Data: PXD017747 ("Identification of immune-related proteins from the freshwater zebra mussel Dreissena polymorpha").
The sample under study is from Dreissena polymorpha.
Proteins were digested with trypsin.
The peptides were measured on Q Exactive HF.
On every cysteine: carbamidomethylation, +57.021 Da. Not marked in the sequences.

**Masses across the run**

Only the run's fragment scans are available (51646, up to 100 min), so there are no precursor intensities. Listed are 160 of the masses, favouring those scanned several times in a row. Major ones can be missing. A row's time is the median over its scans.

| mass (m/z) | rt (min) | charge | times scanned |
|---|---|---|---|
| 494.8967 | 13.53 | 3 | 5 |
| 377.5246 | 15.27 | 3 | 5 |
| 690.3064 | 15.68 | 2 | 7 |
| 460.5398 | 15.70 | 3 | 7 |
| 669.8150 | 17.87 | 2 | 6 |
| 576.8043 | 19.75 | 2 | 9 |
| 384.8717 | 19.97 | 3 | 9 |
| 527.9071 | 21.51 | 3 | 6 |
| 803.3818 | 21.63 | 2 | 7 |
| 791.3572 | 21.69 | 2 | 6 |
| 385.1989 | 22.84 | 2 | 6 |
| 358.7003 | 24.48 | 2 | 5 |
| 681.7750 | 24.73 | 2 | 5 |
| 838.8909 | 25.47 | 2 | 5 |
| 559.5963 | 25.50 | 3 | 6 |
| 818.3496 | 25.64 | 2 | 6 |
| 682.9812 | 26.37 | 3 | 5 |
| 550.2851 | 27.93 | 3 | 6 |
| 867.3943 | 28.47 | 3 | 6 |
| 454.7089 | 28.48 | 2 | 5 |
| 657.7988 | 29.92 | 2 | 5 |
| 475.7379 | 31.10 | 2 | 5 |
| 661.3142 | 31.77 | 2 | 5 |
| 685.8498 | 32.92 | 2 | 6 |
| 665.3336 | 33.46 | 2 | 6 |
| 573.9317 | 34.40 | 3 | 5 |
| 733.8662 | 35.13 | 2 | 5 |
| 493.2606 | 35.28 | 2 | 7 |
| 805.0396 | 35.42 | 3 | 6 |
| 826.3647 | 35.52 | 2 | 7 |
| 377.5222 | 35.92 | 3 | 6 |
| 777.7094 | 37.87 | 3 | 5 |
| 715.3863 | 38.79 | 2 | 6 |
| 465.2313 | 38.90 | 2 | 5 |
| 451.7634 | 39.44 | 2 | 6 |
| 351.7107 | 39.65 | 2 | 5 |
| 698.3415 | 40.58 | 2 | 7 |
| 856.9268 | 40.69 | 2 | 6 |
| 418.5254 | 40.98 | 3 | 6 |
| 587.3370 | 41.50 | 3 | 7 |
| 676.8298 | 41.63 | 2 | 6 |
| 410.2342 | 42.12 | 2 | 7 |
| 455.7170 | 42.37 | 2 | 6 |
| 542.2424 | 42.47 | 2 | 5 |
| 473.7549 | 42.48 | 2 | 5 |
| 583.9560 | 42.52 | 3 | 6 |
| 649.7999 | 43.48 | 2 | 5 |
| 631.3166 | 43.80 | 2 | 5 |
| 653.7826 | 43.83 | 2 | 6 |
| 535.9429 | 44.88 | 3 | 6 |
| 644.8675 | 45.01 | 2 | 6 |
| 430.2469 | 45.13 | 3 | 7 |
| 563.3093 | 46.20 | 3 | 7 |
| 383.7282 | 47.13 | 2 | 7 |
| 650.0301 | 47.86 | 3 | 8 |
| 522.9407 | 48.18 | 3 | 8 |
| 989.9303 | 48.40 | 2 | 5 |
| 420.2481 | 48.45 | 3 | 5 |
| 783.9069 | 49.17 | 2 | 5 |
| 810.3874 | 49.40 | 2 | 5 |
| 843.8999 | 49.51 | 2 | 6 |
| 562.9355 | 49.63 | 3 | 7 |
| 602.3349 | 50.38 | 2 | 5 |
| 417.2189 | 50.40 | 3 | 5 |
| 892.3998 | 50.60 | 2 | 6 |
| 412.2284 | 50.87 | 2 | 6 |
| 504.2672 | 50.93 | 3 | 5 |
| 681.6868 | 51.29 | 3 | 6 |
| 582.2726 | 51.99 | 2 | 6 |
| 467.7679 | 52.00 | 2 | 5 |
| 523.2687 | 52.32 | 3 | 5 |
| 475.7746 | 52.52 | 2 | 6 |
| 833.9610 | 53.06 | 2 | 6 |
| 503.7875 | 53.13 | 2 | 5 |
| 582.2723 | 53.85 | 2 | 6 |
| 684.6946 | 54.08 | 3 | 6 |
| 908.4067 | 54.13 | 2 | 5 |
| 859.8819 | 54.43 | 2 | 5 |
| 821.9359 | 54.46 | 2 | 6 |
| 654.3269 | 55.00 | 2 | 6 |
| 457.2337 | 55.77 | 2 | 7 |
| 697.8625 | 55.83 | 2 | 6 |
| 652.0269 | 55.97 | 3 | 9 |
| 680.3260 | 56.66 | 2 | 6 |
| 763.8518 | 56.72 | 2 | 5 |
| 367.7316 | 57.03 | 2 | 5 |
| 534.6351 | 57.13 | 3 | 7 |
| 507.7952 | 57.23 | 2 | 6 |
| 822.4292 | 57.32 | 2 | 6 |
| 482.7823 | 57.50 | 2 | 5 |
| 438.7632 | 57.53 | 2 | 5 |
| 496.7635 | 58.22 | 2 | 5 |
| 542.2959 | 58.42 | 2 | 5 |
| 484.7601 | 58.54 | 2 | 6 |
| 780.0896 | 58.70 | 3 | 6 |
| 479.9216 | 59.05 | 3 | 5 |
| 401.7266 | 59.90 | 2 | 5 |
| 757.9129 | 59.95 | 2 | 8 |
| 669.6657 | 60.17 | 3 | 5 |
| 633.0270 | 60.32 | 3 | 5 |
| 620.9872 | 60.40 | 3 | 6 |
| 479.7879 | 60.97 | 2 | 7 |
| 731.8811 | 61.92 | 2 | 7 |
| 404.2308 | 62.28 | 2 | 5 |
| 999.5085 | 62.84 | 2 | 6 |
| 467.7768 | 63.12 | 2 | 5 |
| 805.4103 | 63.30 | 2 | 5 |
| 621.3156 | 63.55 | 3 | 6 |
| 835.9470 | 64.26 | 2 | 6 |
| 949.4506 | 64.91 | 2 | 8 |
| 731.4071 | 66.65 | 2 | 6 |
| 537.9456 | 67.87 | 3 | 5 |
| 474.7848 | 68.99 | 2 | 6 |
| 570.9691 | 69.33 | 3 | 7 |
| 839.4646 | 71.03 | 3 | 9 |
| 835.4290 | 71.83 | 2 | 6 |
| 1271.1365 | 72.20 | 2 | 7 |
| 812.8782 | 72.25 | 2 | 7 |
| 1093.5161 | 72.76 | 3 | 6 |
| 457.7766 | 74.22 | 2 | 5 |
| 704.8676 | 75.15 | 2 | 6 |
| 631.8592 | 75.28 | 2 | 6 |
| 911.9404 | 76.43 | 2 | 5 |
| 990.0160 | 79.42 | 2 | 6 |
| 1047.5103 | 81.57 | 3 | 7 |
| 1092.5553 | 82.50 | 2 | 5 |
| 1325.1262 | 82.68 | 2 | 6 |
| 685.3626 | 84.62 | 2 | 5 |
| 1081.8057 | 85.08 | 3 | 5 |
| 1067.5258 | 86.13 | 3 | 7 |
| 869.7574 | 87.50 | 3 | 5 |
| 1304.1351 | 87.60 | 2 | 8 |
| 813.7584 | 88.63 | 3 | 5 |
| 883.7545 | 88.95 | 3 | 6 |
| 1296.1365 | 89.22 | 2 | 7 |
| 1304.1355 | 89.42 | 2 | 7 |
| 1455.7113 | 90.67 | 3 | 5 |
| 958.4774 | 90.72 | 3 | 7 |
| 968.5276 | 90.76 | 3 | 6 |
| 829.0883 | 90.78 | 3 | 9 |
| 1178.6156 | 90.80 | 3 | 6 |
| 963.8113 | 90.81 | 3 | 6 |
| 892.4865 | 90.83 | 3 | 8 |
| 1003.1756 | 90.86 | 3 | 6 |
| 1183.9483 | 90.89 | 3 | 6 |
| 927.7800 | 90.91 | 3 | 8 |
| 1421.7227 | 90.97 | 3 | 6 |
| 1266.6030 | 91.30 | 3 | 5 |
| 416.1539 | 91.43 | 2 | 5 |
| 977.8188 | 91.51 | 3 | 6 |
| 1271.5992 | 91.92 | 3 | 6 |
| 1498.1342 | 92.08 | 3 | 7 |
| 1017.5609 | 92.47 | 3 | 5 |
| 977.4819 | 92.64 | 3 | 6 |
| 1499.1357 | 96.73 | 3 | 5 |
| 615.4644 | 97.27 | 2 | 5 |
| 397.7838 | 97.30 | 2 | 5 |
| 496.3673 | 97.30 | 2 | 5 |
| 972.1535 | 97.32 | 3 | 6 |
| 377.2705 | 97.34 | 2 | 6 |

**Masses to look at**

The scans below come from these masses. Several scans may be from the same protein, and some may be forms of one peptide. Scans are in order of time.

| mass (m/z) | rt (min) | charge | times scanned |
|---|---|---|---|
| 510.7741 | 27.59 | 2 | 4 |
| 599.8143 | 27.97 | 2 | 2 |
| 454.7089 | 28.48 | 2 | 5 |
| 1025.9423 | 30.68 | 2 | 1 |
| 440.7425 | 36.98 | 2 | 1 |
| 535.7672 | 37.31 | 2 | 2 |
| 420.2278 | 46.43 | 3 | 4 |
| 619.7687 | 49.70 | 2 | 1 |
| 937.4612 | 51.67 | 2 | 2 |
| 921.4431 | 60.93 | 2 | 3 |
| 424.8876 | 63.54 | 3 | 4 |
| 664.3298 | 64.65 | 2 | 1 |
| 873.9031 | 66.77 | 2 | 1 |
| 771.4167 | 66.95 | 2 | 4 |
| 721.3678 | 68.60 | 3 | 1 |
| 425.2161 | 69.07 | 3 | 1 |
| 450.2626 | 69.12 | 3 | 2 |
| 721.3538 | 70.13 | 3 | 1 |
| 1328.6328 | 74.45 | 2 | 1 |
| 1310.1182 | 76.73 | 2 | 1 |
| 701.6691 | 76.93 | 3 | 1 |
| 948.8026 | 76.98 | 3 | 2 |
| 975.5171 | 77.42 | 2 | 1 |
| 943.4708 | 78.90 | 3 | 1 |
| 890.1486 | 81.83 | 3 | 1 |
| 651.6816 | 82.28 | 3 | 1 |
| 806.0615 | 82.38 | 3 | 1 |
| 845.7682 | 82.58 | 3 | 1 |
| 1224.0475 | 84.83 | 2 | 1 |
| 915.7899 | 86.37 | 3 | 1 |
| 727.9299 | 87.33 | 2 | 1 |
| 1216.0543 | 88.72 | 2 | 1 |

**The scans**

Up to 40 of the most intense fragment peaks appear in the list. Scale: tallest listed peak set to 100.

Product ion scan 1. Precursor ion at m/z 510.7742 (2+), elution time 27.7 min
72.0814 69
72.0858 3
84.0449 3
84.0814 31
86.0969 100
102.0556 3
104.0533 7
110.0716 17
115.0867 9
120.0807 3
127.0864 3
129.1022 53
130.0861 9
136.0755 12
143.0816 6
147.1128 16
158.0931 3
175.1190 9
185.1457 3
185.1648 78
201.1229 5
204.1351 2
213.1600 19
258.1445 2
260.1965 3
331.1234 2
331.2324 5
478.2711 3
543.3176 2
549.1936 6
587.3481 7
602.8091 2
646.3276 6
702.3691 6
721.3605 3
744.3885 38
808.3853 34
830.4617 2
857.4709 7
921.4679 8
First choice: VLSNEM(ox)ALK
Confidence: firm, 99%
Marked peaks:
mz,ion
86.10,L/I immonium
185.16,a2
72.08,V immonium
129.10,y1-H2O
744.39,y7-CH4SO
808.39,y7
84.08,K-NH3 immonium
213.16,b2
147.11,y1
130.09,y1-NH3
921.47,y8
857.47,y8-CH4SO
104.05,M immonium
331.23,y3
201.12,internal LS
84.04,E-H2O immonium
478.27,y4
260.20,y2
721.36,y6
102.06,E immonium
331.12,internal SNE

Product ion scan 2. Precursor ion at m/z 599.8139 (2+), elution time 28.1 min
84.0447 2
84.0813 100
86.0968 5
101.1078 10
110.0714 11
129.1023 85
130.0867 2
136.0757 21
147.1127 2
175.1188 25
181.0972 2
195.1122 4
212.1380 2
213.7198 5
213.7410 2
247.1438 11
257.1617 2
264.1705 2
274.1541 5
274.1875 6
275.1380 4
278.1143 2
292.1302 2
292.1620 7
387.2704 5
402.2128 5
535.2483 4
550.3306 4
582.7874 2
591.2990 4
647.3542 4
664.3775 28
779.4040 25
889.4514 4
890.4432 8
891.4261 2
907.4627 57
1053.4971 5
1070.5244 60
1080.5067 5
First choice: KYQDNYIVR
Confidence: firm, 99%
Marked peaks:
mz,ion
84.08,K-NH3 immonium
1070.52,y8
907.46,y7
664.38,y5
779.40,y6
175.12,y1
136.08,Y immonium
101.11,a1
890.44,y7-NH3
292.16,b2
274.19,y2
402.21,b3-H2O
86.10,L/I immonium
387.27,y3
274.15,b2-H2O
1053.50,y8-NH3
275.14,b2-NH3
591.30,prec-NH3(2+)
550.33,y4
889.45,y7-H2O
535.25,b4
647.35,y5-NH3
84.04,Q-NH3 immonium
257.16,y2-NH3
264.17,a2
278.11,internal NY
292.13,internal YQ

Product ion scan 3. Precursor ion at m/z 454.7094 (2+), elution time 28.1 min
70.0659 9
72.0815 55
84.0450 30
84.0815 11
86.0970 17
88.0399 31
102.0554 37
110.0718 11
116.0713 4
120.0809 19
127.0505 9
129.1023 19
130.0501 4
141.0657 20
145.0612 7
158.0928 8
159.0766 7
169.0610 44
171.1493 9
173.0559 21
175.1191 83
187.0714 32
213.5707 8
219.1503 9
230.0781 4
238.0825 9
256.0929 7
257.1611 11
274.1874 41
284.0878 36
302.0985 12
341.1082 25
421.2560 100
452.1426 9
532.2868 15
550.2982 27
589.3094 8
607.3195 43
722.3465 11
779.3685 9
First choice: EGDGEFVR
Confidence: firm, 99%
Marked peaks:
mz,ion
421.26,y3
175.12,y1
72.08,V immonium
169.06,b2-H2O
607.32,y5
274.19,y2
102.06,a1
284.09,b3-H2O
187.07,b2
88.04,D immonium
84.05,E-H2O immonium
550.30,y4
341.11,b4-H2O
173.06,internal GD
120.08,F immonium
532.29,y4-H2O
302.10,b3
722.35,y6
257.16,y2-NH3
779.37,y7
589.31,y5-H2O
158.09,y1-NH3
159.08,a2
145.06,internal GD-CO
230.08,internal GDG

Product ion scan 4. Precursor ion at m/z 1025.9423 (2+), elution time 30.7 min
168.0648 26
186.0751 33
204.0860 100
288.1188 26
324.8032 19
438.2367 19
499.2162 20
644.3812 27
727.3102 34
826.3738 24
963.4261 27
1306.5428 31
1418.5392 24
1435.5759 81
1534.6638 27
First choice: TGEQTVENDNHVCEGSFK
Confidence: good, 90%
Marked peaks:
mz,ion
1435.58,y12
727.31,y6
1306.54,y11
963.43,y8
1534.66,y13
288.12,b3
1418.54,y12-NH3
826.37,y7
499.22,b5-H2O
438.24,y4

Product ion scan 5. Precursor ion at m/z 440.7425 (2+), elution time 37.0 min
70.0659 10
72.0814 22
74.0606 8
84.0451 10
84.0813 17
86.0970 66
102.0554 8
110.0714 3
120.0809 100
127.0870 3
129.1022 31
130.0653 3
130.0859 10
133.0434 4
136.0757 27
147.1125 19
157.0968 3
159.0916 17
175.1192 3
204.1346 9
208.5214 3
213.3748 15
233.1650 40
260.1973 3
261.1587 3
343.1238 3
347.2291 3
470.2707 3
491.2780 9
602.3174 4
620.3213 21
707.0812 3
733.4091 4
First choice: FLEGSSIK
Confidence: good, 95%
Marked peaks:
mz,ion
120.08,F immonium
86.10,L/I immonium
233.17,a2
129.10,y1-H2O
620.32,y6
147.11,y1
84.08,K-NH3 immonium
130.09,y1-NH3
84.05,E-H2O immonium
491.28,y5
102.06,E immonium
733.41,y7
602.32,y6-H2O
261.16,b2
347.23,y3
260.20,y2

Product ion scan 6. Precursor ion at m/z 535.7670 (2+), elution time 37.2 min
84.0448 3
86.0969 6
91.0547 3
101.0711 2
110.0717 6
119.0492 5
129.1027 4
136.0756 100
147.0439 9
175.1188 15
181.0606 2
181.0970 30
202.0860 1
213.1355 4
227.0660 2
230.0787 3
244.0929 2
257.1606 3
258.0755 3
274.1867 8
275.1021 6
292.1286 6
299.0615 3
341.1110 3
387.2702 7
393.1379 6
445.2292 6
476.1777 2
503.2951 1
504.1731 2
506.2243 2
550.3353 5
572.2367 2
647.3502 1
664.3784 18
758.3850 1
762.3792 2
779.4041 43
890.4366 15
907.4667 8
Compared with scan 2, the neutral mass is about 128.09 Da lighter. The peaks in common include scan 2's y1, y2, y3, y4, y5, y6 and y7.
First choice: YQDNYIVR
Confidence: firm, 99%
Marked peaks:
mz,ion
136.08,Y immonium
779.40,y6
664.38,y5
890.44,y7-NH3
175.12,y1
274.19,y2
907.47,y7
387.27,y3
292.13,b2
445.23,y7-H2O(2+)
393.14,internal DNY
86.10,L/I immonium
275.10,b2-NH3
550.34,y4
230.08,internal DN
84.04,Q-NH3 immonium
257.16,y2-NH3
506.22,internal DNYI
504.17,b4-NH3
762.38,y6-NH3
244.09,internal QD
101.07,Q immonium
647.35,y5-NH3

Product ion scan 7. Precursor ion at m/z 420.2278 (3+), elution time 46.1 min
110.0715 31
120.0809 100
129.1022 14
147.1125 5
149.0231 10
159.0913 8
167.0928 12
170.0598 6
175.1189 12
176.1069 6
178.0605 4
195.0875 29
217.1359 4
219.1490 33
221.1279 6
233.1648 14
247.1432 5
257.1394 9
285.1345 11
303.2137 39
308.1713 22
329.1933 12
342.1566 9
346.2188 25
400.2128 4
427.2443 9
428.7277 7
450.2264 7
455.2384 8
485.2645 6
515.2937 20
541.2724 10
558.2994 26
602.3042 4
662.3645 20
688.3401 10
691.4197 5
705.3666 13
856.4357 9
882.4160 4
First choice: no reliable match

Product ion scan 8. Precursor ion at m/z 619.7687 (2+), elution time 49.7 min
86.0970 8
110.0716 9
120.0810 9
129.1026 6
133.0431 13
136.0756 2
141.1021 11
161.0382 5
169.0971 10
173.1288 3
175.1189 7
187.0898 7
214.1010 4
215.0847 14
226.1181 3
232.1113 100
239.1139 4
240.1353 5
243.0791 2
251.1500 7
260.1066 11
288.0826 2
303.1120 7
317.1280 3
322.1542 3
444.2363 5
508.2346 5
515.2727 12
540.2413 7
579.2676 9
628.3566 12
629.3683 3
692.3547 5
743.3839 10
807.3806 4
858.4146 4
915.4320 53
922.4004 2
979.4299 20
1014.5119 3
First choice: CVGDDIAWM(ox)R
Confidence: firm, 99%
Marked peaks:
mz,ion
232.11,a2
915.43,y8-CH4SO
979.43,y8
133.04,a1
628.36,y5-CH4SO
515.27,y4-CH4SO
260.11,b2
743.38,y6-CH4SO
579.27,y4
86.10,L/I immonium
175.12,y1
692.35,y5
508.23,y3
444.24,y3-CH4SO
807.38,y6
858.41,y7-CH4SO
317.13,b3
322.15,y2
922.40,y7
288.08,internal GDD

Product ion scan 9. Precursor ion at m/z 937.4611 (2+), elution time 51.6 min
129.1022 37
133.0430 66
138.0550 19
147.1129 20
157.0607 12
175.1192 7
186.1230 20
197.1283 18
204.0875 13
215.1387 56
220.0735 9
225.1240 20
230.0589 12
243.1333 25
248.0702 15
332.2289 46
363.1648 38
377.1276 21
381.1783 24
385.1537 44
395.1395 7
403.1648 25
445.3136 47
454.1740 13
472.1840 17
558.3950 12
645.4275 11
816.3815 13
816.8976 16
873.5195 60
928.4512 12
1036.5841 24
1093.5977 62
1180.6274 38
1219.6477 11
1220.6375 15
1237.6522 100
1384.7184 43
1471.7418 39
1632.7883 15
First choice: EICSFGSGYGGNSILGKK
Confidence: fair, 70%
Not ruled out: EICSFGSGYGGNSLLGKK (speculative, 30%)
I/L variants: identical fragment masses.
Marked peaks (top candidate):
mz,ion
1237.65,y13
133.04,C(cam) immonium
1093.60,y11
873.52,y9
215.14,a2
445.31,y4
332.23,y3
385.15,b3-H2O
1384.72,y14
1471.74,y15
1180.63,y12
129.10,y1-H2O
403.16,b3
243.13,b2
1036.58,y10
377.13,internal CSF-H2O
186.12,internal GK
225.12,b2-H2O
147.11,y1
472.18,b4-H2O
248.07,internal CS
1220.64,y13-NH3
558.40,y5
230.06,internal CS-H2O
928.45,prec-H2O(2+)
645.43,y6
1219.65,y13-H2O
220.07,internal CS-CO
395.14,internal CSF

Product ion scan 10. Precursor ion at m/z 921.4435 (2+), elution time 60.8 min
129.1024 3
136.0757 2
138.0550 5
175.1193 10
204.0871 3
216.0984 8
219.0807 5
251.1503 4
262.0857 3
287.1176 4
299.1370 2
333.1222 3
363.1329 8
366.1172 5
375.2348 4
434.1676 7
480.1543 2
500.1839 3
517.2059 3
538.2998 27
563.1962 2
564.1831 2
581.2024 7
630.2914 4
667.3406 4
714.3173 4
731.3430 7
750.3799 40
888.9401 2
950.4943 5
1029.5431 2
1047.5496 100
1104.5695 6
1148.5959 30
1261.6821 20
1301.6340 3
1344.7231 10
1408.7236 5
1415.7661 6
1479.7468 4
First choice: TNM(ox)AM(ox)LTPSIPDYTVR
Confidence: firm, 99%
Marked peaks:
mz,ion
1047.55,y9
750.38,y6
1148.60,y10
538.30,y4
1261.68,y11
175.12,y1
1344.72,y12-CH4SO
363.13,b3
216.10,b2
731.34,b7-CH4SO
434.17,b4
581.20,b5
1408.72,y12
366.12,internal M(ox)AM(ox)
950.49,y8
219.08,internal M(ox)A
1479.75,y13
630.29,b6-CH4SO
375.23,y3
517.21,b5-CH4SO
262.09,internal NM(ox)
333.12,internal NM(ox)A
299.14,b3-CH4SO
1029.54,y9-H2O
136.08,Y immonium
564.18,b5-NH3
563.20,b5-H2O

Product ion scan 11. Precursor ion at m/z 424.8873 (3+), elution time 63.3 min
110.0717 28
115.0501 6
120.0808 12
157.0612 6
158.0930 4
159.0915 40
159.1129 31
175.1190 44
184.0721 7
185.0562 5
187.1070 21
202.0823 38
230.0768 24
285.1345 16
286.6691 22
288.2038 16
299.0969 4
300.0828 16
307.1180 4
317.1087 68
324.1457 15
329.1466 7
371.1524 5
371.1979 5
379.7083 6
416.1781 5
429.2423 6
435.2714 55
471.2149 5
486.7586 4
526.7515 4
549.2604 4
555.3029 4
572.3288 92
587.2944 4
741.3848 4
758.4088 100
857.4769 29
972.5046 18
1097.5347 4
First choice: VSNDVWHFLR
Confidence: firm, 99%
Marked peaks:
mz,ion
758.41,y5
572.33,y4
317.11,internal SND
435.27,y3
175.12,y1
159.09,W immonium
202.08,internal SN
159.11,a2
857.48,y6
110.07,H immonium
230.08,internal ND
286.67,y4(2+)
187.11,b2
972.50,y7
288.20,y2
285.13,internal HF
324.15,internal WH
120.08,F immonium
329.15,internal NDV
184.07,internal SN-H2O
379.71,y5(2+)
429.24,y6(2+)
416.18,b4
371.20,y5-NH3(2+)
471.21,internal WHF
555.30,y4-NH3
486.76,y7(2+)
741.38,y5-NH3
587.29,y9(2+)
158.09,y1-NH3
299.10,internal SND-H2O

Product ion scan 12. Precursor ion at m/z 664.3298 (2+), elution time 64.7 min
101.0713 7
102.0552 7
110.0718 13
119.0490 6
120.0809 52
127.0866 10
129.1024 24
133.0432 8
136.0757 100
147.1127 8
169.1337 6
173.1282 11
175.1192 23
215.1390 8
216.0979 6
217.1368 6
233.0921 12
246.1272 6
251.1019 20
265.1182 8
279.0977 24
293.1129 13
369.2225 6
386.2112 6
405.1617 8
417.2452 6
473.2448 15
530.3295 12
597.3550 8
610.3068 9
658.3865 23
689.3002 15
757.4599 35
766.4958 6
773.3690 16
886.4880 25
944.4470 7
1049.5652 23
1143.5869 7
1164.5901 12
First choice: YDYEVQLLER
Confidence: firm, 99%
Marked peaks:
mz,ion
136.08,Y immonium
757.46,y6
279.10,b2
175.12,y1
658.39,y5
1049.57,y8
251.10,a2
293.11,internal YE
530.33,y4
1164.59,y9
265.12,internal YE-CO
101.07,Q immonium
102.06,E immonium
417.25,y3

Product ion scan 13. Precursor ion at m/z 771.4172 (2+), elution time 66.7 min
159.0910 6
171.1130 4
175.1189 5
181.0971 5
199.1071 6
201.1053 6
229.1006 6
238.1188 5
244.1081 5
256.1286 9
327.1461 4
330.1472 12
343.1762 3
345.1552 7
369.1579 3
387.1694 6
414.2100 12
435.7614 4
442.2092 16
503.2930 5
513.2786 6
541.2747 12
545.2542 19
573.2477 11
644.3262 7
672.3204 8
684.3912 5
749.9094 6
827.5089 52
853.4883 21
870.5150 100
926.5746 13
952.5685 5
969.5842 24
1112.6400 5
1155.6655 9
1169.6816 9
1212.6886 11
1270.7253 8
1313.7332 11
First choice: (ac)-MTFHIPSLRELR
Confidence: speculative, 30%
Marked peaks:
mz,ion
870.52,y7
853.49,y7-NH3
672.32,b5
644.33,a5
175.12,y1
435.76,y7(2+)

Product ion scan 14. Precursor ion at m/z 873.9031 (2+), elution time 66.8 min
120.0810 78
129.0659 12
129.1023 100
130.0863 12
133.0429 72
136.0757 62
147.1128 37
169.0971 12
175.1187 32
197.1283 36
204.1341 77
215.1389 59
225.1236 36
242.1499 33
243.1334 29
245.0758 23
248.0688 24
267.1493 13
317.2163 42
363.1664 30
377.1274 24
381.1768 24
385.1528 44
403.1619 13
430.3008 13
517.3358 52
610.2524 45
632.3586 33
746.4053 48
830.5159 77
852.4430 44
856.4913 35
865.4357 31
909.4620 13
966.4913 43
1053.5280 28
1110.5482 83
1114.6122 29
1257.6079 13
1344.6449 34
First choice: EICSFGSGYGGN(deam)SILGK
Confidence: good, 85%
Not ruled out: EICSFGSGYGGN(deam)SLLGK (speculative, 10%)
I/L variants: identical fragment masses.
Marked peaks (top candidate):
mz,ion
129.10,y1-H2O
1110.55,y12
120.08,F immonium
204.13,y2
133.04,C(cam) immonium
136.08,Y immonium
215.14,a2
517.34,y5
746.41,y8
385.15,b3-H2O
966.49,y10
317.22,y3
147.11,y1
225.12,b2-H2O
1344.64,y14
632.36,y6
243.13,b2
1053.53,y11
248.07,internal CS
909.46,y9
430.30,y4
1257.61,y13
403.16,b3
130.09,y1-NH3

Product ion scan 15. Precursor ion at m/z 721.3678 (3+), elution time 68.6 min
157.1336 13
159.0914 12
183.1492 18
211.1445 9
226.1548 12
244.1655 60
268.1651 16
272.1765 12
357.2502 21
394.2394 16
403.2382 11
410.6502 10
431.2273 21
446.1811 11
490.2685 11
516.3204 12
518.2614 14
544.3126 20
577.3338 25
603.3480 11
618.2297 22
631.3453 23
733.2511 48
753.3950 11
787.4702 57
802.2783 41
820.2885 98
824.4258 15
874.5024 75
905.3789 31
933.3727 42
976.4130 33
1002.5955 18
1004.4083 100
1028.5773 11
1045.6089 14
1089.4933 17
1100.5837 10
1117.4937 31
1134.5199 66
First choice: RCEGDDSIAIK(carb)SPIGYLPK
Confidence: good, 90%
Marked peaks:
mz,ion
1004.41,b9
820.29,b7
874.50,y8
244.17,y2
787.47,y7
733.25,b6
933.37,b8
802.28,b7-H2O
976.41,a9
1117.49,b10
905.38,a8
577.33,y5
618.23,b5
431.23,internal PIGY
357.25,y3
544.31,internal PIGYL
183.15,internal PI-CO
1089.49,a10
268.17,internal PIG
394.24,y7(2+)
1045.61,y9
226.15,y2-H2O
1028.58,y9-NH3
446.18,b3
410.65,b7(2+)
211.14,internal PI

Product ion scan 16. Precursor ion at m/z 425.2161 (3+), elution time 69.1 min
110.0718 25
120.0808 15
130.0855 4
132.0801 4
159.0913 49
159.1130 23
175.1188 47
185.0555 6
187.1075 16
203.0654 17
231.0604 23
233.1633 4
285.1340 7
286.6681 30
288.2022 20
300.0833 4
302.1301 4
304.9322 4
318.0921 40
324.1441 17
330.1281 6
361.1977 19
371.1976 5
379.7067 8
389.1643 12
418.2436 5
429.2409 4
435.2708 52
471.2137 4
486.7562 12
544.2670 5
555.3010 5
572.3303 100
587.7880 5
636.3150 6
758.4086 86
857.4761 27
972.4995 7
Compared with scan 11, the neutral mass is about 0.99 Da heavier. Shared peaks include that scan's y4, y4(2+), y5, y5(2+), y6, y6(2+), y7 and y7(2+). Moved by the same mass, divided by the ion's charge: scan 11's y9(2+) to 587.79.
First choice: VSN(deam)DVWHFLR
Confidence: firm, 99%
Marked peaks:
mz,ion
572.33,y4
758.41,y5
435.27,y3
159.09,W immonium
175.12,y1
318.09,internal SN(deam)D
286.67,y4(2+)
857.48,y6
110.07,H immonium
231.06,internal N(deam)D
159.11,a2
288.20,y2
203.07,internal SN(deam)
324.14,internal WH
187.11,b2
120.08,F immonium
486.76,y7(2+)
379.71,y5(2+)
972.50,y7
285.13,internal HF
330.13,internal N(deam)DV
185.06,internal SN(deam)-H2O
587.79,y9(2+)
555.30,y4-NH3
418.24,y3-NH3
371.20,y5-NH3(2+)
544.27,y8(2+)
471.21,internal WHF
300.08,internal SN(deam)D-H2O
302.13,b3
429.24,y6(2+)

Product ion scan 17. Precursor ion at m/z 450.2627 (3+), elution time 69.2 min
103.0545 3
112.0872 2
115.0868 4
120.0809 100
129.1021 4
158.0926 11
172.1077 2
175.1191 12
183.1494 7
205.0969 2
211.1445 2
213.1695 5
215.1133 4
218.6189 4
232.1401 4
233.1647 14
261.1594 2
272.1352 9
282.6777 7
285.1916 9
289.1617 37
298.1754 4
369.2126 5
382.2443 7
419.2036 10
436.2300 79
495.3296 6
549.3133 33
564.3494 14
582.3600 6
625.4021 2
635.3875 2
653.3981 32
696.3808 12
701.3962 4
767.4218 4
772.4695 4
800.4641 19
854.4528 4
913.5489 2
First choice: KGVPISAFIFGGR
Confidence: firm, 99%
Marked peaks:
mz,ion
120.08,F immonium
436.23,y4
289.16,y3
549.31,y5
653.40,b7
800.46,b8
233.16,internal FI-CO
564.35,b6-H2O
175.12,y1
696.38,y6
158.09,y1-NH3
419.20,y4-NH3
272.14,y3-NH3
285.19,b3
382.24,b4
183.15,internal PI-CO
282.68,b6-H2O(2+)
582.36,b6
495.33,b5
369.21,internal PISA
854.45,y8
298.18,internal PIS
772.47,a8
232.14,y2
218.62,y4(2+)
215.11,y2-NH3
767.42,y7
211.14,internal PI
625.40,a7
112.09,R-NH3 immonium
205.10,internal FG
635.39,b7-H2O
913.55,b9
261.16,internal FI

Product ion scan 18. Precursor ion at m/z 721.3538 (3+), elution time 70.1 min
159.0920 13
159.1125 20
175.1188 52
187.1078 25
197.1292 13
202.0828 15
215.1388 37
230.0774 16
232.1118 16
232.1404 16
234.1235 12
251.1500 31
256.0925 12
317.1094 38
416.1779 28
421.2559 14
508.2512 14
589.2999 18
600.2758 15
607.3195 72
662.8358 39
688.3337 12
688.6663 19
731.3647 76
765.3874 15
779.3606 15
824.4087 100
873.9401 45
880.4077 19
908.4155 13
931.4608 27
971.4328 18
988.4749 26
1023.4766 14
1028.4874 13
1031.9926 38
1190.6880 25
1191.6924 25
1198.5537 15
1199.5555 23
Against scan 11, this peptide measures about 889.40 Da heavier. Recurring here: that scan's b2, b4 and y1. Moved by the same mass, divided by the ion's charge: that scan's y4(2+) to 731.36 (y12(2+) here), y5(2+) to 824.41 (y13(2+) here), y6(2+) to 873.94 (y14(2+) here), y7(2+) to 931.46 (y15(2+) here), y9(2+) to 1031.99 (y17(2+) here).
First choice: VSNDVWHFLREGDGEFVR
Confidence: firm, 99%
Marked peaks:
mz,ion
824.41,y13(2+)
731.36,y12(2+)
607.32,y5
175.12,y1
873.94,y14(2+)
662.84,y11(2+)
317.11,internal SND
1031.99,y17(2+)
416.18,b4
931.46,y15(2+)
988.47,y16(2+)
187.11,b2
159.11,a2
688.67,y17(3+) 13C
589.30,y10(2+)
230.08,internal ND
202.08,internal SN
1023.48,y17-NH3(2+)
421.26,y3
159.09,W immonium
908.42,y8
688.33,y17(3+)

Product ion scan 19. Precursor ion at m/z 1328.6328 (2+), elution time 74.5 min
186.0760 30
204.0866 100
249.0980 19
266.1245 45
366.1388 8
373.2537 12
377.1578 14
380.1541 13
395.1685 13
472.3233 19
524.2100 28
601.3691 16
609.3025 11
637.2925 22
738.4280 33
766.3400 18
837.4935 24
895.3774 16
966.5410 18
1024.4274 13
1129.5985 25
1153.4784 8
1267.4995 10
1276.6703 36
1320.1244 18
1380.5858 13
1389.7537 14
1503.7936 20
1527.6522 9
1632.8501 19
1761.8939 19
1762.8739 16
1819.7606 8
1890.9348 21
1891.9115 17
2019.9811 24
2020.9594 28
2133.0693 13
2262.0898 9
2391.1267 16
First choice: HQEEIEEEENLFYEVHEVVVR
Confidence: firm, 99%
Marked peaks:
mz,ion
266.12,b2
1276.67,y10
738.43,y6
524.21,b4
1129.60,y9
837.49,y7
2019.98,y16
637.29,b5
1890.93,y15
1503.79,y12
249.10,b2-NH3
1761.89,y14
1632.85,y13
472.32,y4
1320.12,prec-NH3(2+)
966.54,y8
766.34,b6
601.37,y5
895.38,b7
2391.13,y19
377.16,b3-H2O
1389.75,y11
395.17,b3
1380.59,b11
2133.07,y17
1024.43,b8
373.25,y3
609.30,a5
1267.50,b10
2262.09,y18
1527.65,b12
1153.48,b9
1819.76,b14

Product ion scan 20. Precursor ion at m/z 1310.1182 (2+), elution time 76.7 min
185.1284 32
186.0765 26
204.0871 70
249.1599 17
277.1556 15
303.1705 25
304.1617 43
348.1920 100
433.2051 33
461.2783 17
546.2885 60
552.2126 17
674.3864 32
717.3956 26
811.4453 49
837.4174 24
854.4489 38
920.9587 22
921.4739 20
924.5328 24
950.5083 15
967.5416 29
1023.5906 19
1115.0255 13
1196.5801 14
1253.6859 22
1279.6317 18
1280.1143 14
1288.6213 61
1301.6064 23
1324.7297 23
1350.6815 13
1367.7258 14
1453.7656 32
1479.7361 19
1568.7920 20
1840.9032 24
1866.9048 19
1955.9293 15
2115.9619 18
First choice: unidentified

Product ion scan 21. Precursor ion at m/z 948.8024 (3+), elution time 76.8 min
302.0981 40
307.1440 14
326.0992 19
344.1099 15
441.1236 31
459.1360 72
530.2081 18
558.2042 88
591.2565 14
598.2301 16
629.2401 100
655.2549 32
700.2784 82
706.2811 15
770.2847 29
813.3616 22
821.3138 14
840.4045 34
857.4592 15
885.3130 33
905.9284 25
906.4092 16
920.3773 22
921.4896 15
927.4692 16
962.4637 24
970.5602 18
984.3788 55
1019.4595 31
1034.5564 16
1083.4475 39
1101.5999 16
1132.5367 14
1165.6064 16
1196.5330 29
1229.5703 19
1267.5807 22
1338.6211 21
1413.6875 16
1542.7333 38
First choice: IAGCIARDEGWLAEHMLIM(ox)GLTNEK
Confidence: good, 90%
Marked peaks:
mz,ion
1542.73,b14
840.40,b15(2+)
905.93,b16(2+)
962.46,b17(2+)
1229.57,b11
970.56,y9-CH4SO
1413.69,b13
1101.60,y10-CH4SO
1165.61,y10
927.47,prec-CH4SO(3+)
1034.56,y9

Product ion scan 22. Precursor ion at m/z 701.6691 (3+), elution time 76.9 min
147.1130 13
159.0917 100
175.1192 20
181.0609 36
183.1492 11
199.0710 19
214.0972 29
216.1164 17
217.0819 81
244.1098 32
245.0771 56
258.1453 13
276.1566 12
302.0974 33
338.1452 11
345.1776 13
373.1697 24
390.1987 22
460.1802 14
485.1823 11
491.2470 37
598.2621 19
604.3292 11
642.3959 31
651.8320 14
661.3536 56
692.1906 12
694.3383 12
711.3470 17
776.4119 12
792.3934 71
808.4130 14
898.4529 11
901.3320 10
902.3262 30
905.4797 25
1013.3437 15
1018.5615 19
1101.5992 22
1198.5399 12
First choice: DEGWLAEHM(ox)LIMGLTNEK
Confidence: firm, 99%
Marked peaks:
mz,ion
159.09,W immonium
217.08,a2
792.39,y7
245.08,b2
661.35,y6
491.25,y4
302.10,b3
244.11,internal GW
905.48,y8
373.17,y3-NH3
1101.60,y10-CH4SO
390.20,y3
1018.56,y9
808.41,y14(2+)
651.83,y11(2+)
147.11,y1
258.15,y2-H2O
276.16,y2
776.41,y14-CH4SO(2+)
485.18,internal AEHM(ox)
604.33,y5
338.15,internal AEH

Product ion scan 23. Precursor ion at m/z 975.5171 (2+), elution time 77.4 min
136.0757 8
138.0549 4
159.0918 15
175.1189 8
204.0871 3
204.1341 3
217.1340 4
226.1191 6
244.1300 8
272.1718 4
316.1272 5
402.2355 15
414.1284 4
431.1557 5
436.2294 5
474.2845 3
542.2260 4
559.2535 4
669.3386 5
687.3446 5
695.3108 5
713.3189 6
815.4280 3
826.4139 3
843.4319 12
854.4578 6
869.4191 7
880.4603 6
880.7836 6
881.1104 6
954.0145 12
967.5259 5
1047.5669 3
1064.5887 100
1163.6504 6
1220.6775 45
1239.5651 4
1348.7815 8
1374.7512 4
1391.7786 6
Relative to scan 17, this peptide measures about 601.25 Da heavier. Shared peaks include that scan's y1, y4 and y8.
First choice: WEDKK(carb)GVPISAFIFGGR
Confidence: good, 90%
Marked peaks:
mz,ion
1064.59,y10
1220.68,y12
159.09,W immonium
175.12,y1
244.13,internal DK
869.42,b7-NH3
854.46,y8
1163.65,y11
1391.78,y13
713.32,b5-NH3
316.13,b2
436.23,y4
967.53,y9
431.16,b3
1374.75,y13-NH3
542.23,b4-NH3
559.25,b4
1047.57,y10-NH3

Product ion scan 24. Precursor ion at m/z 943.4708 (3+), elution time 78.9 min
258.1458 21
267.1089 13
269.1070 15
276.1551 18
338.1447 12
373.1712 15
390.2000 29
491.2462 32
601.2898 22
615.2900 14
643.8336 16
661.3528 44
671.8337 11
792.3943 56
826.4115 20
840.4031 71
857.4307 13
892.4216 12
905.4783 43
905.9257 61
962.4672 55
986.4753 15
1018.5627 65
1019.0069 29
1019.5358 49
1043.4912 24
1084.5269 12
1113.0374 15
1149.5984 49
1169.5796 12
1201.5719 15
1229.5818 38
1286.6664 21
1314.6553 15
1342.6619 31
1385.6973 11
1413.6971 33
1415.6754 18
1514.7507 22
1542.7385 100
Against scan 21, this peptide measures about 15.99 Da lighter. Shared peaks include scan 21's b11, b13, b14, b15(2+), b16(2+) and b17(2+). Moved by the same mass: that scan's y9 to 1018.56, y10 to 1149.60.
First choice: IAGCIARDEGWLAEHMLIMGLTNEK
Confidence: firm, 99%
Marked peaks:
mz,ion
1542.74,b14
840.40,b15(2+)
1018.56,y9
905.93,b16(2+)
792.39,y7
962.47,b17(2+)
1149.60,y10
661.35,y6
905.48,y8
1229.58,b11
1413.70,b13
491.25,y4
1342.66,b12
1019.01,b18(2+)
390.20,y3
1043.49,b10
1514.75,a14
258.15,y2-H2O
1286.67,y11
276.16,y2
643.83,y11(2+)
373.17,y3-NH3
269.11,internal HM
1113.04,b20(2+)
986.48,b9
615.29,b11(2+)
857.43,b8
267.11,internal EH
338.14,internal AEH
1084.53,b19(2+)
1169.58,b21(2+)
1385.70,a13
671.83,b12(2+)

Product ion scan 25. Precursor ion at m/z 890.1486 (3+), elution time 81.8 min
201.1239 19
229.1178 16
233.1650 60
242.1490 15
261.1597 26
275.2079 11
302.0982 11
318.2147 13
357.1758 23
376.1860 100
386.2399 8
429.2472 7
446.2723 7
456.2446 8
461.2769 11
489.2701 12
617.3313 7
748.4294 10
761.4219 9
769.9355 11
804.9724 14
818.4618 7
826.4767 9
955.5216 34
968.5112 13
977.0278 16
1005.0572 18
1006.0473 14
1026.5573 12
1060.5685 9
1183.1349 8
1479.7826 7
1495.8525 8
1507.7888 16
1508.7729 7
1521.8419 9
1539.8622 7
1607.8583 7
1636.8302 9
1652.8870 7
First choice: FLDLQVGEDLPQAIRDELAVQK(carb)K
Confidence: speculative, 35%
Marked peaks:
mz,ion
376.19,b3
233.17,a2
955.52,y8-H2O
261.16,b2
357.18,internal DLQ
201.12,internal LD-CO
977.03,y17(2+)
229.12,internal LD
242.15,internal LQ
968.51,y17-NH3(2+)
318.21,y2
489.27,b4
1026.56,y18(2+)
302.10,internal GED
769.94,y13(2+)
461.28,a4
826.48,y14(2+)
761.42,y13-NH3(2+)
1521.84,y13-NH3
456.24,internal DLQV
429.25,y3-NH3
446.27,y3
617.33,b5

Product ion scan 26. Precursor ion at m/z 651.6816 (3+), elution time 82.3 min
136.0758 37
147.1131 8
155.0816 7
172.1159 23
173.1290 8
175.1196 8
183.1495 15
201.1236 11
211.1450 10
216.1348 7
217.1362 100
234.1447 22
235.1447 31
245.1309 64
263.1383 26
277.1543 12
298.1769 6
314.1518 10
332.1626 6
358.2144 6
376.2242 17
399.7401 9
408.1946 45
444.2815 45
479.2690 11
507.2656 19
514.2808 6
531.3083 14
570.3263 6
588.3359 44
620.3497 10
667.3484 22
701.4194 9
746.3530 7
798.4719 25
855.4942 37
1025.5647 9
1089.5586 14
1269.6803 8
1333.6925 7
First choice: MLYVIPFSM(ox)GPIGSPLSK
Confidence: firm, 99%
Marked peaks:
mz,ion
217.14,a2
245.13,b2
408.19,b3
444.28,y4
588.34,y6
136.08,Y immonium
855.49,y9
235.14,internal YV-CO
263.14,internal YV
798.47,y8
667.35,y13(2+)
234.14,y2
507.27,b4
376.22,internal LYV
183.15,internal IP-CO
531.31,y5
1089.56,y11
277.15,internal LY
479.27,a4
201.12,internal LS
211.15,internal IP
314.15,internal PFS-H2O
620.35,b5
701.42,y7
1025.56,y11-CH4SO
399.74,y8(2+)
147.11,y1
173.13,internal LS-CO
1269.68,y13-CH4SO
155.08,internal GP
1333.69,y13
216.13,y2-H2O
332.16,internal PFS
570.33,y6-H2O
298.18,internal SPL
358.21,internal IPF

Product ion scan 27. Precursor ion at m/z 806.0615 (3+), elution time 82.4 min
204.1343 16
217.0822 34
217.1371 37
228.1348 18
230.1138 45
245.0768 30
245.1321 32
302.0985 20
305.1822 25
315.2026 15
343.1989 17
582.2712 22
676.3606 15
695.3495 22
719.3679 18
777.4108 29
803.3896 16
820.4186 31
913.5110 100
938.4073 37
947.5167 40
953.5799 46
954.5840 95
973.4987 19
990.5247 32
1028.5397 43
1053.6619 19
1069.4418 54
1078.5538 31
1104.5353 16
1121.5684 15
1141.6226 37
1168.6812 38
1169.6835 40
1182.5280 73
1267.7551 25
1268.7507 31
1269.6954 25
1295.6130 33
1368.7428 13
First choice: DEGWLAEHMLIMGLTNEK(carb)TGK
Confidence: good, 90%
Marked peaks:
mz,ion
1182.53,b10
1069.44,b9
938.41,b8
217.08,a2
1295.61,b11
990.52,y9
820.42,y7
245.08,b2
305.18,y3
302.10,b3
973.50,y9-NH3
719.37,y6
803.39,y7-NH3
1104.54,y10-NH3
204.13,y2
1121.57,y10

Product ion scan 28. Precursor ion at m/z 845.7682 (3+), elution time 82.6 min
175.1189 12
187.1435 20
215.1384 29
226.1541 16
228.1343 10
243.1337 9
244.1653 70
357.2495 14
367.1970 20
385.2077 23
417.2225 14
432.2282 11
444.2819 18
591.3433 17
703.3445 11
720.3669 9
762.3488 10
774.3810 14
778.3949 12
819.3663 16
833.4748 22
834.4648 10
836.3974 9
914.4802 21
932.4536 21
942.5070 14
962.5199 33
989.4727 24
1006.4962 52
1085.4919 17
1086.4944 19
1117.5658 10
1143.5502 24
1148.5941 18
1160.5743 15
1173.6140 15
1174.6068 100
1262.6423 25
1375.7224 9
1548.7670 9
First choice: KGSINM(ox)DGLGK(carb)INWEELFSLPK
Confidence: good, 90%
Marked peaks:
mz,ion
244.17,y2
962.52,y8
215.14,internal EL-CO
1262.64,y10
989.47,b10
1143.55,b11-NH3
833.47,y7
932.45,b9
1148.59,y9
444.28,y4
819.37,b8
226.15,y2-H2O
1160.57,b11
357.25,y3
778.39,b14-H2O(2+)
762.35,b7
228.13,internal IN
1375.72,y11
243.13,internal EL

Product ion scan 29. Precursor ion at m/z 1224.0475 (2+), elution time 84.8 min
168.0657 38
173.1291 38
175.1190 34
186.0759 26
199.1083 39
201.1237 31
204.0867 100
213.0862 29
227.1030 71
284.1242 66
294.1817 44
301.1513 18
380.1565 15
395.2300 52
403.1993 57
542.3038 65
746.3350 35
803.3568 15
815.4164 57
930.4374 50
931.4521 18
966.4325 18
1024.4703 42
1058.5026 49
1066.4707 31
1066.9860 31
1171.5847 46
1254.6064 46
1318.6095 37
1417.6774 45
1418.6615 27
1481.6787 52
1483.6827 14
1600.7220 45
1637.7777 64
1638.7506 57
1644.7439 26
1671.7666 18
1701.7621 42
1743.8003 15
First choice: SLDPEGFGYYM(ox)IQDCIFTFK
Confidence: firm, 99%
Marked peaks:
mz,ion
227.10,internal PE
284.12,internal PEG
542.30,y4
1637.78,y13-CH4SO
815.42,y6
1481.68,y11
395.23,y3
930.44,y7
1058.50,y8
1171.58,y9
1417.68,y11-CH4SO
294.18,y2
1701.76,y13
199.11,internal PE-CO
173.13,a2
1318.61,y10
746.34,b7
201.12,b2
1066.47,y17(2+)
213.09,internal DP
1644.74,y12
966.43,b9
803.36,b8

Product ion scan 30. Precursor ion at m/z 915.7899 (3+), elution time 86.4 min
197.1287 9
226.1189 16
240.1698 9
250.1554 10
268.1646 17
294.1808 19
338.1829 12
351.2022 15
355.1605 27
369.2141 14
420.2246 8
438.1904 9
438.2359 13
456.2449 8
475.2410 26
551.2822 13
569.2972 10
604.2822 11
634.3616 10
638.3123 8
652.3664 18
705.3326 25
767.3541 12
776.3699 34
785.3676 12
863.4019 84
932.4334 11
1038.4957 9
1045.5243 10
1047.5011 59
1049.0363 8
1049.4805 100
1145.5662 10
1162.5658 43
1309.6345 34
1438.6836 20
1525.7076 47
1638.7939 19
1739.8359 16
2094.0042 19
First choice: unknown

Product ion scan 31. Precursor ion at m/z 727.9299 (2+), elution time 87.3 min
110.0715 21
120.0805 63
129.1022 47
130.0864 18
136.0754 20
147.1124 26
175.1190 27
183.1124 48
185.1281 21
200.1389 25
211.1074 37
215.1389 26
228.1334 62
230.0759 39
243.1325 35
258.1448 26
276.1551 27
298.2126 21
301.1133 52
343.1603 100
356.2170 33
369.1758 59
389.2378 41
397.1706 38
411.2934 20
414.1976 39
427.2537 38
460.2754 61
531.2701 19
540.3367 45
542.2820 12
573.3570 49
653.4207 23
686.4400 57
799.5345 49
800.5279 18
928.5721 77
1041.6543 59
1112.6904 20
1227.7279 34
First choice: LNDALEILLALEK
Confidence: firm, 99%
Marked peaks:
mz,ion
343.16,b3
928.57,y8
228.13,b2
460.28,y4
1041.65,y9
686.44,y6
301.11,internal NDA
799.53,y7
573.36,y5
129.10,y1-H2O
389.24,y3
414.20,b4
230.08,internal ND
427.25,internal ALEI
397.17,b4-NH3
211.11,b2-NH3
243.13,internal LE
1227.73,y11
356.22,internal LEI
276.16,y2
147.11,y1
215.14,internal LE-CO
258.14,y2-H2O
200.14,a2
185.13,internal AL
298.21,internal LLA
411.29,internal ILLA
1112.69,y10
130.09,y1-NH3

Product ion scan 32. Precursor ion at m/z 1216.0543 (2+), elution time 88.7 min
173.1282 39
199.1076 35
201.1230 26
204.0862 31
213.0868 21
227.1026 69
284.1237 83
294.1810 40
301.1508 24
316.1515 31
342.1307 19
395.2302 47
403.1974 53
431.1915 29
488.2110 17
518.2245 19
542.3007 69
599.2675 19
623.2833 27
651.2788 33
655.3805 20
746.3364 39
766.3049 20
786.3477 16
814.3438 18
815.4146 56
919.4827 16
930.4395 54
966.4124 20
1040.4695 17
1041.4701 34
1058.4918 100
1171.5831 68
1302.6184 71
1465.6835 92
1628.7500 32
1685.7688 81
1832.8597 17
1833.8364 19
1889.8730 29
Compared with scan 29, this peptide measures about 15.99 Da lighter. Recurring here: scan 29's b9, y2, y3, y4, y6, y7, y8 and y9. Moved by the same mass: that scan's y10 to 1302.62, y11 to 1465.68, y12 to 1628.75, y13 to 1685.77.
First choice: SLDPEGFGYYMIQDCIFTFK
Confidence: firm, 99%
Marked peaks:
mz,ion
1058.49,y8
1465.68,y11
284.12,internal PEG
1685.77,y13
1302.62,y10
227.10,internal PE
542.30,y4
1171.58,y9
815.41,y6
930.44,y7
395.23,y3
294.18,y2
173.13,a2
746.34,b7
199.11,internal PE-CO
1041.47,y8-NH3
651.28,internal PEGFGY
1628.75,y12
316.15,b3
1889.87,y15
431.19,internal PEGF
201.12,b2
213.09,internal DP
655.38,y5
966.41,b9
599.27,b6
342.13,internal DPE
488.21,internal PEGFG
1832.86,y14

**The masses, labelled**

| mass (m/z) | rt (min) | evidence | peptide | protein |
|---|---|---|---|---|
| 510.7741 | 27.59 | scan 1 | VLSNEM(ox)ALK | Uncharacterized protein (A0A9D3Y7F7) |
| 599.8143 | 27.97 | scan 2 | KYQDNYIVR | phosphoenolpyruvate carboxykinase (GTP) (A0A9D4E6I1) |
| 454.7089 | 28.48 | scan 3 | EGDGEFVR | phosphoenolpyruvate carboxykinase (GTP) (A0A9D4E6I1) |
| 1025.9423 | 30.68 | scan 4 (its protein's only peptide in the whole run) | TGEQTVENDNHVCEGSFK | C-type lectin domain-containing protein (A0A9D4FY22) (rests on one peptide) |
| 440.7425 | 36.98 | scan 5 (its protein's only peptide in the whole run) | FLEGSSIK | ATP citrate synthase (A0A9D4CAR3) (rests on one peptide) |
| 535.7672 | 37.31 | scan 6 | YQDNYIVR | phosphoenolpyruvate carboxykinase (GTP) (A0A9D4E6I1) |
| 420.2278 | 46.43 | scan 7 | unlabelled | - |
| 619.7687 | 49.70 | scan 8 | CVGDDIAWM(ox)R | phosphoenolpyruvate carboxykinase (GTP) (A0A9D4E6I1) |
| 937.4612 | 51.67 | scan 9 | EICSFGSGYGGNSILGKK (I or L uncertain) | phosphoenolpyruvate carboxykinase (GTP) (A0A9D4E6I1) |
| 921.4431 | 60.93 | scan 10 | TNM(ox)AM(ox)LTPSIPDYTVR | phosphoenolpyruvate carboxykinase (GTP) (A0A9D4E6I1) |
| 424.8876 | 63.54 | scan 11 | VSNDVWHFLR | phosphoenolpyruvate carboxykinase (GTP) (A0A9D4E6I1) |
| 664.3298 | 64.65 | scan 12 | YDYEVQLLER | Uncharacterized protein (A0A9D3Y7F7) |
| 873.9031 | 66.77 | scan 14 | EICSFGSGYGGN(deam)SILGK | phosphoenolpyruvate carboxykinase (GTP) (A0A9D4E6I1) |
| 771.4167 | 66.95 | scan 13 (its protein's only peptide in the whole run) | (ac)-MTFHIPSLRELR (only a guess) | EF-hand domain-containing protein (A0A9D4DA07), if the peptide is right (rests on one peptide) |
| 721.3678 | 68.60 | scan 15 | RCEGDDSIAIK(carb)SPIGYLPK | phosphoenolpyruvate carboxykinase (GTP) (A0A9D4E6I1) |
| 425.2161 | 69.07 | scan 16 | VSN(deam)DVWHFLR | phosphoenolpyruvate carboxykinase (GTP) (A0A9D4E6I1) |
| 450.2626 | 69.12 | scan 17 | KGVPISAFIFGGR | phosphoenolpyruvate carboxykinase (GTP) (A0A9D4E6I1) |
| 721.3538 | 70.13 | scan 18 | VSNDVWHFLREGDGEFVR | phosphoenolpyruvate carboxykinase (GTP) (A0A9D4E6I1) |
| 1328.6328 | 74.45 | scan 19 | HQEEIEEEENLFYEVHEVVVR | phosphoenolpyruvate carboxykinase (GTP) (A0A9D4E6I1) |
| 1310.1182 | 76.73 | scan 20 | unlabelled | - |
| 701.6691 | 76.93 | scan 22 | DEGWLAEHM(ox)LIMGLTNEK | phosphoenolpyruvate carboxykinase (GTP) (A0A9D4E6I1) |
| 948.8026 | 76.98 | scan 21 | IAGCIARDEGWLAEHMLIM(ox)GLTNEK | phosphoenolpyruvate carboxykinase (GTP) (A0A9D4E6I1) |
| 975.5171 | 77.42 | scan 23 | WEDKK(carb)GVPISAFIFGGR | phosphoenolpyruvate carboxykinase (GTP) (A0A9D4E6I1) |
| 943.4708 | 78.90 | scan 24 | IAGCIARDEGWLAEHMLIMGLTNEK | phosphoenolpyruvate carboxykinase (GTP) (A0A9D4E6I1) |
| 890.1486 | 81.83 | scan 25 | FLDLQVGEDLPQAIRDELAVQK(carb)K (only a guess) | phosphoenolpyruvate carboxykinase (GTP) (A0A9D4E6I1), if the peptide is right |
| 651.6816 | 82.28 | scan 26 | MLYVIPFSM(ox)GPIGSPLSK | phosphoenolpyruvate carboxykinase (GTP) (A0A9D4E6I1) |
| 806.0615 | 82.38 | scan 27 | DEGWLAEHMLIMGLTNEK(carb)TGK | phosphoenolpyruvate carboxykinase (GTP) (A0A9D4E6I1) |
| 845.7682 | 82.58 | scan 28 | KGSINM(ox)DGLGK(carb)INWEELFSLPK | phosphoenolpyruvate carboxykinase (GTP) (A0A9D4E6I1) |
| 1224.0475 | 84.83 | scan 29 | SLDPEGFGYYM(ox)IQDCIFTFK | Thiaminase-2/PQQC domain-containing protein (A0A9D4GTD5) |
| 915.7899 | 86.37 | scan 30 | unlabelled | - |
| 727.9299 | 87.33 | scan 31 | LNDALEILLALEK | PCI domain-containing protein (A0A9D4LRE2) |
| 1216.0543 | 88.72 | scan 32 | SLDPEGFGYYMIQDCIFTFK | Thiaminase-2/PQQC domain-containing protein (A0A9D4GTD5) |

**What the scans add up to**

- Scans 1 and 12: 2 peptides of Uncharacterized protein (DPMN_081111, A0A9D3Y7F7). These scans cover residues 27-45 of its 97 residues.
- Scans 2, 3, 6, 8, 9, 10, 11, 14, 15, 16, 17, 18, 19, 21, 22, 23, 24, 26, 27 and 28: 18 peptides of phosphoenolpyruvate carboxykinase (GTP) (DPMN_174514, A0A9D4E6I1). These scans cover residues 6-26, 89-97, 156-173, 194-211, 247-264, 270-297, 312-337, 441-457 and 563-603 of its 650 residues. Scan 25 may belong here too.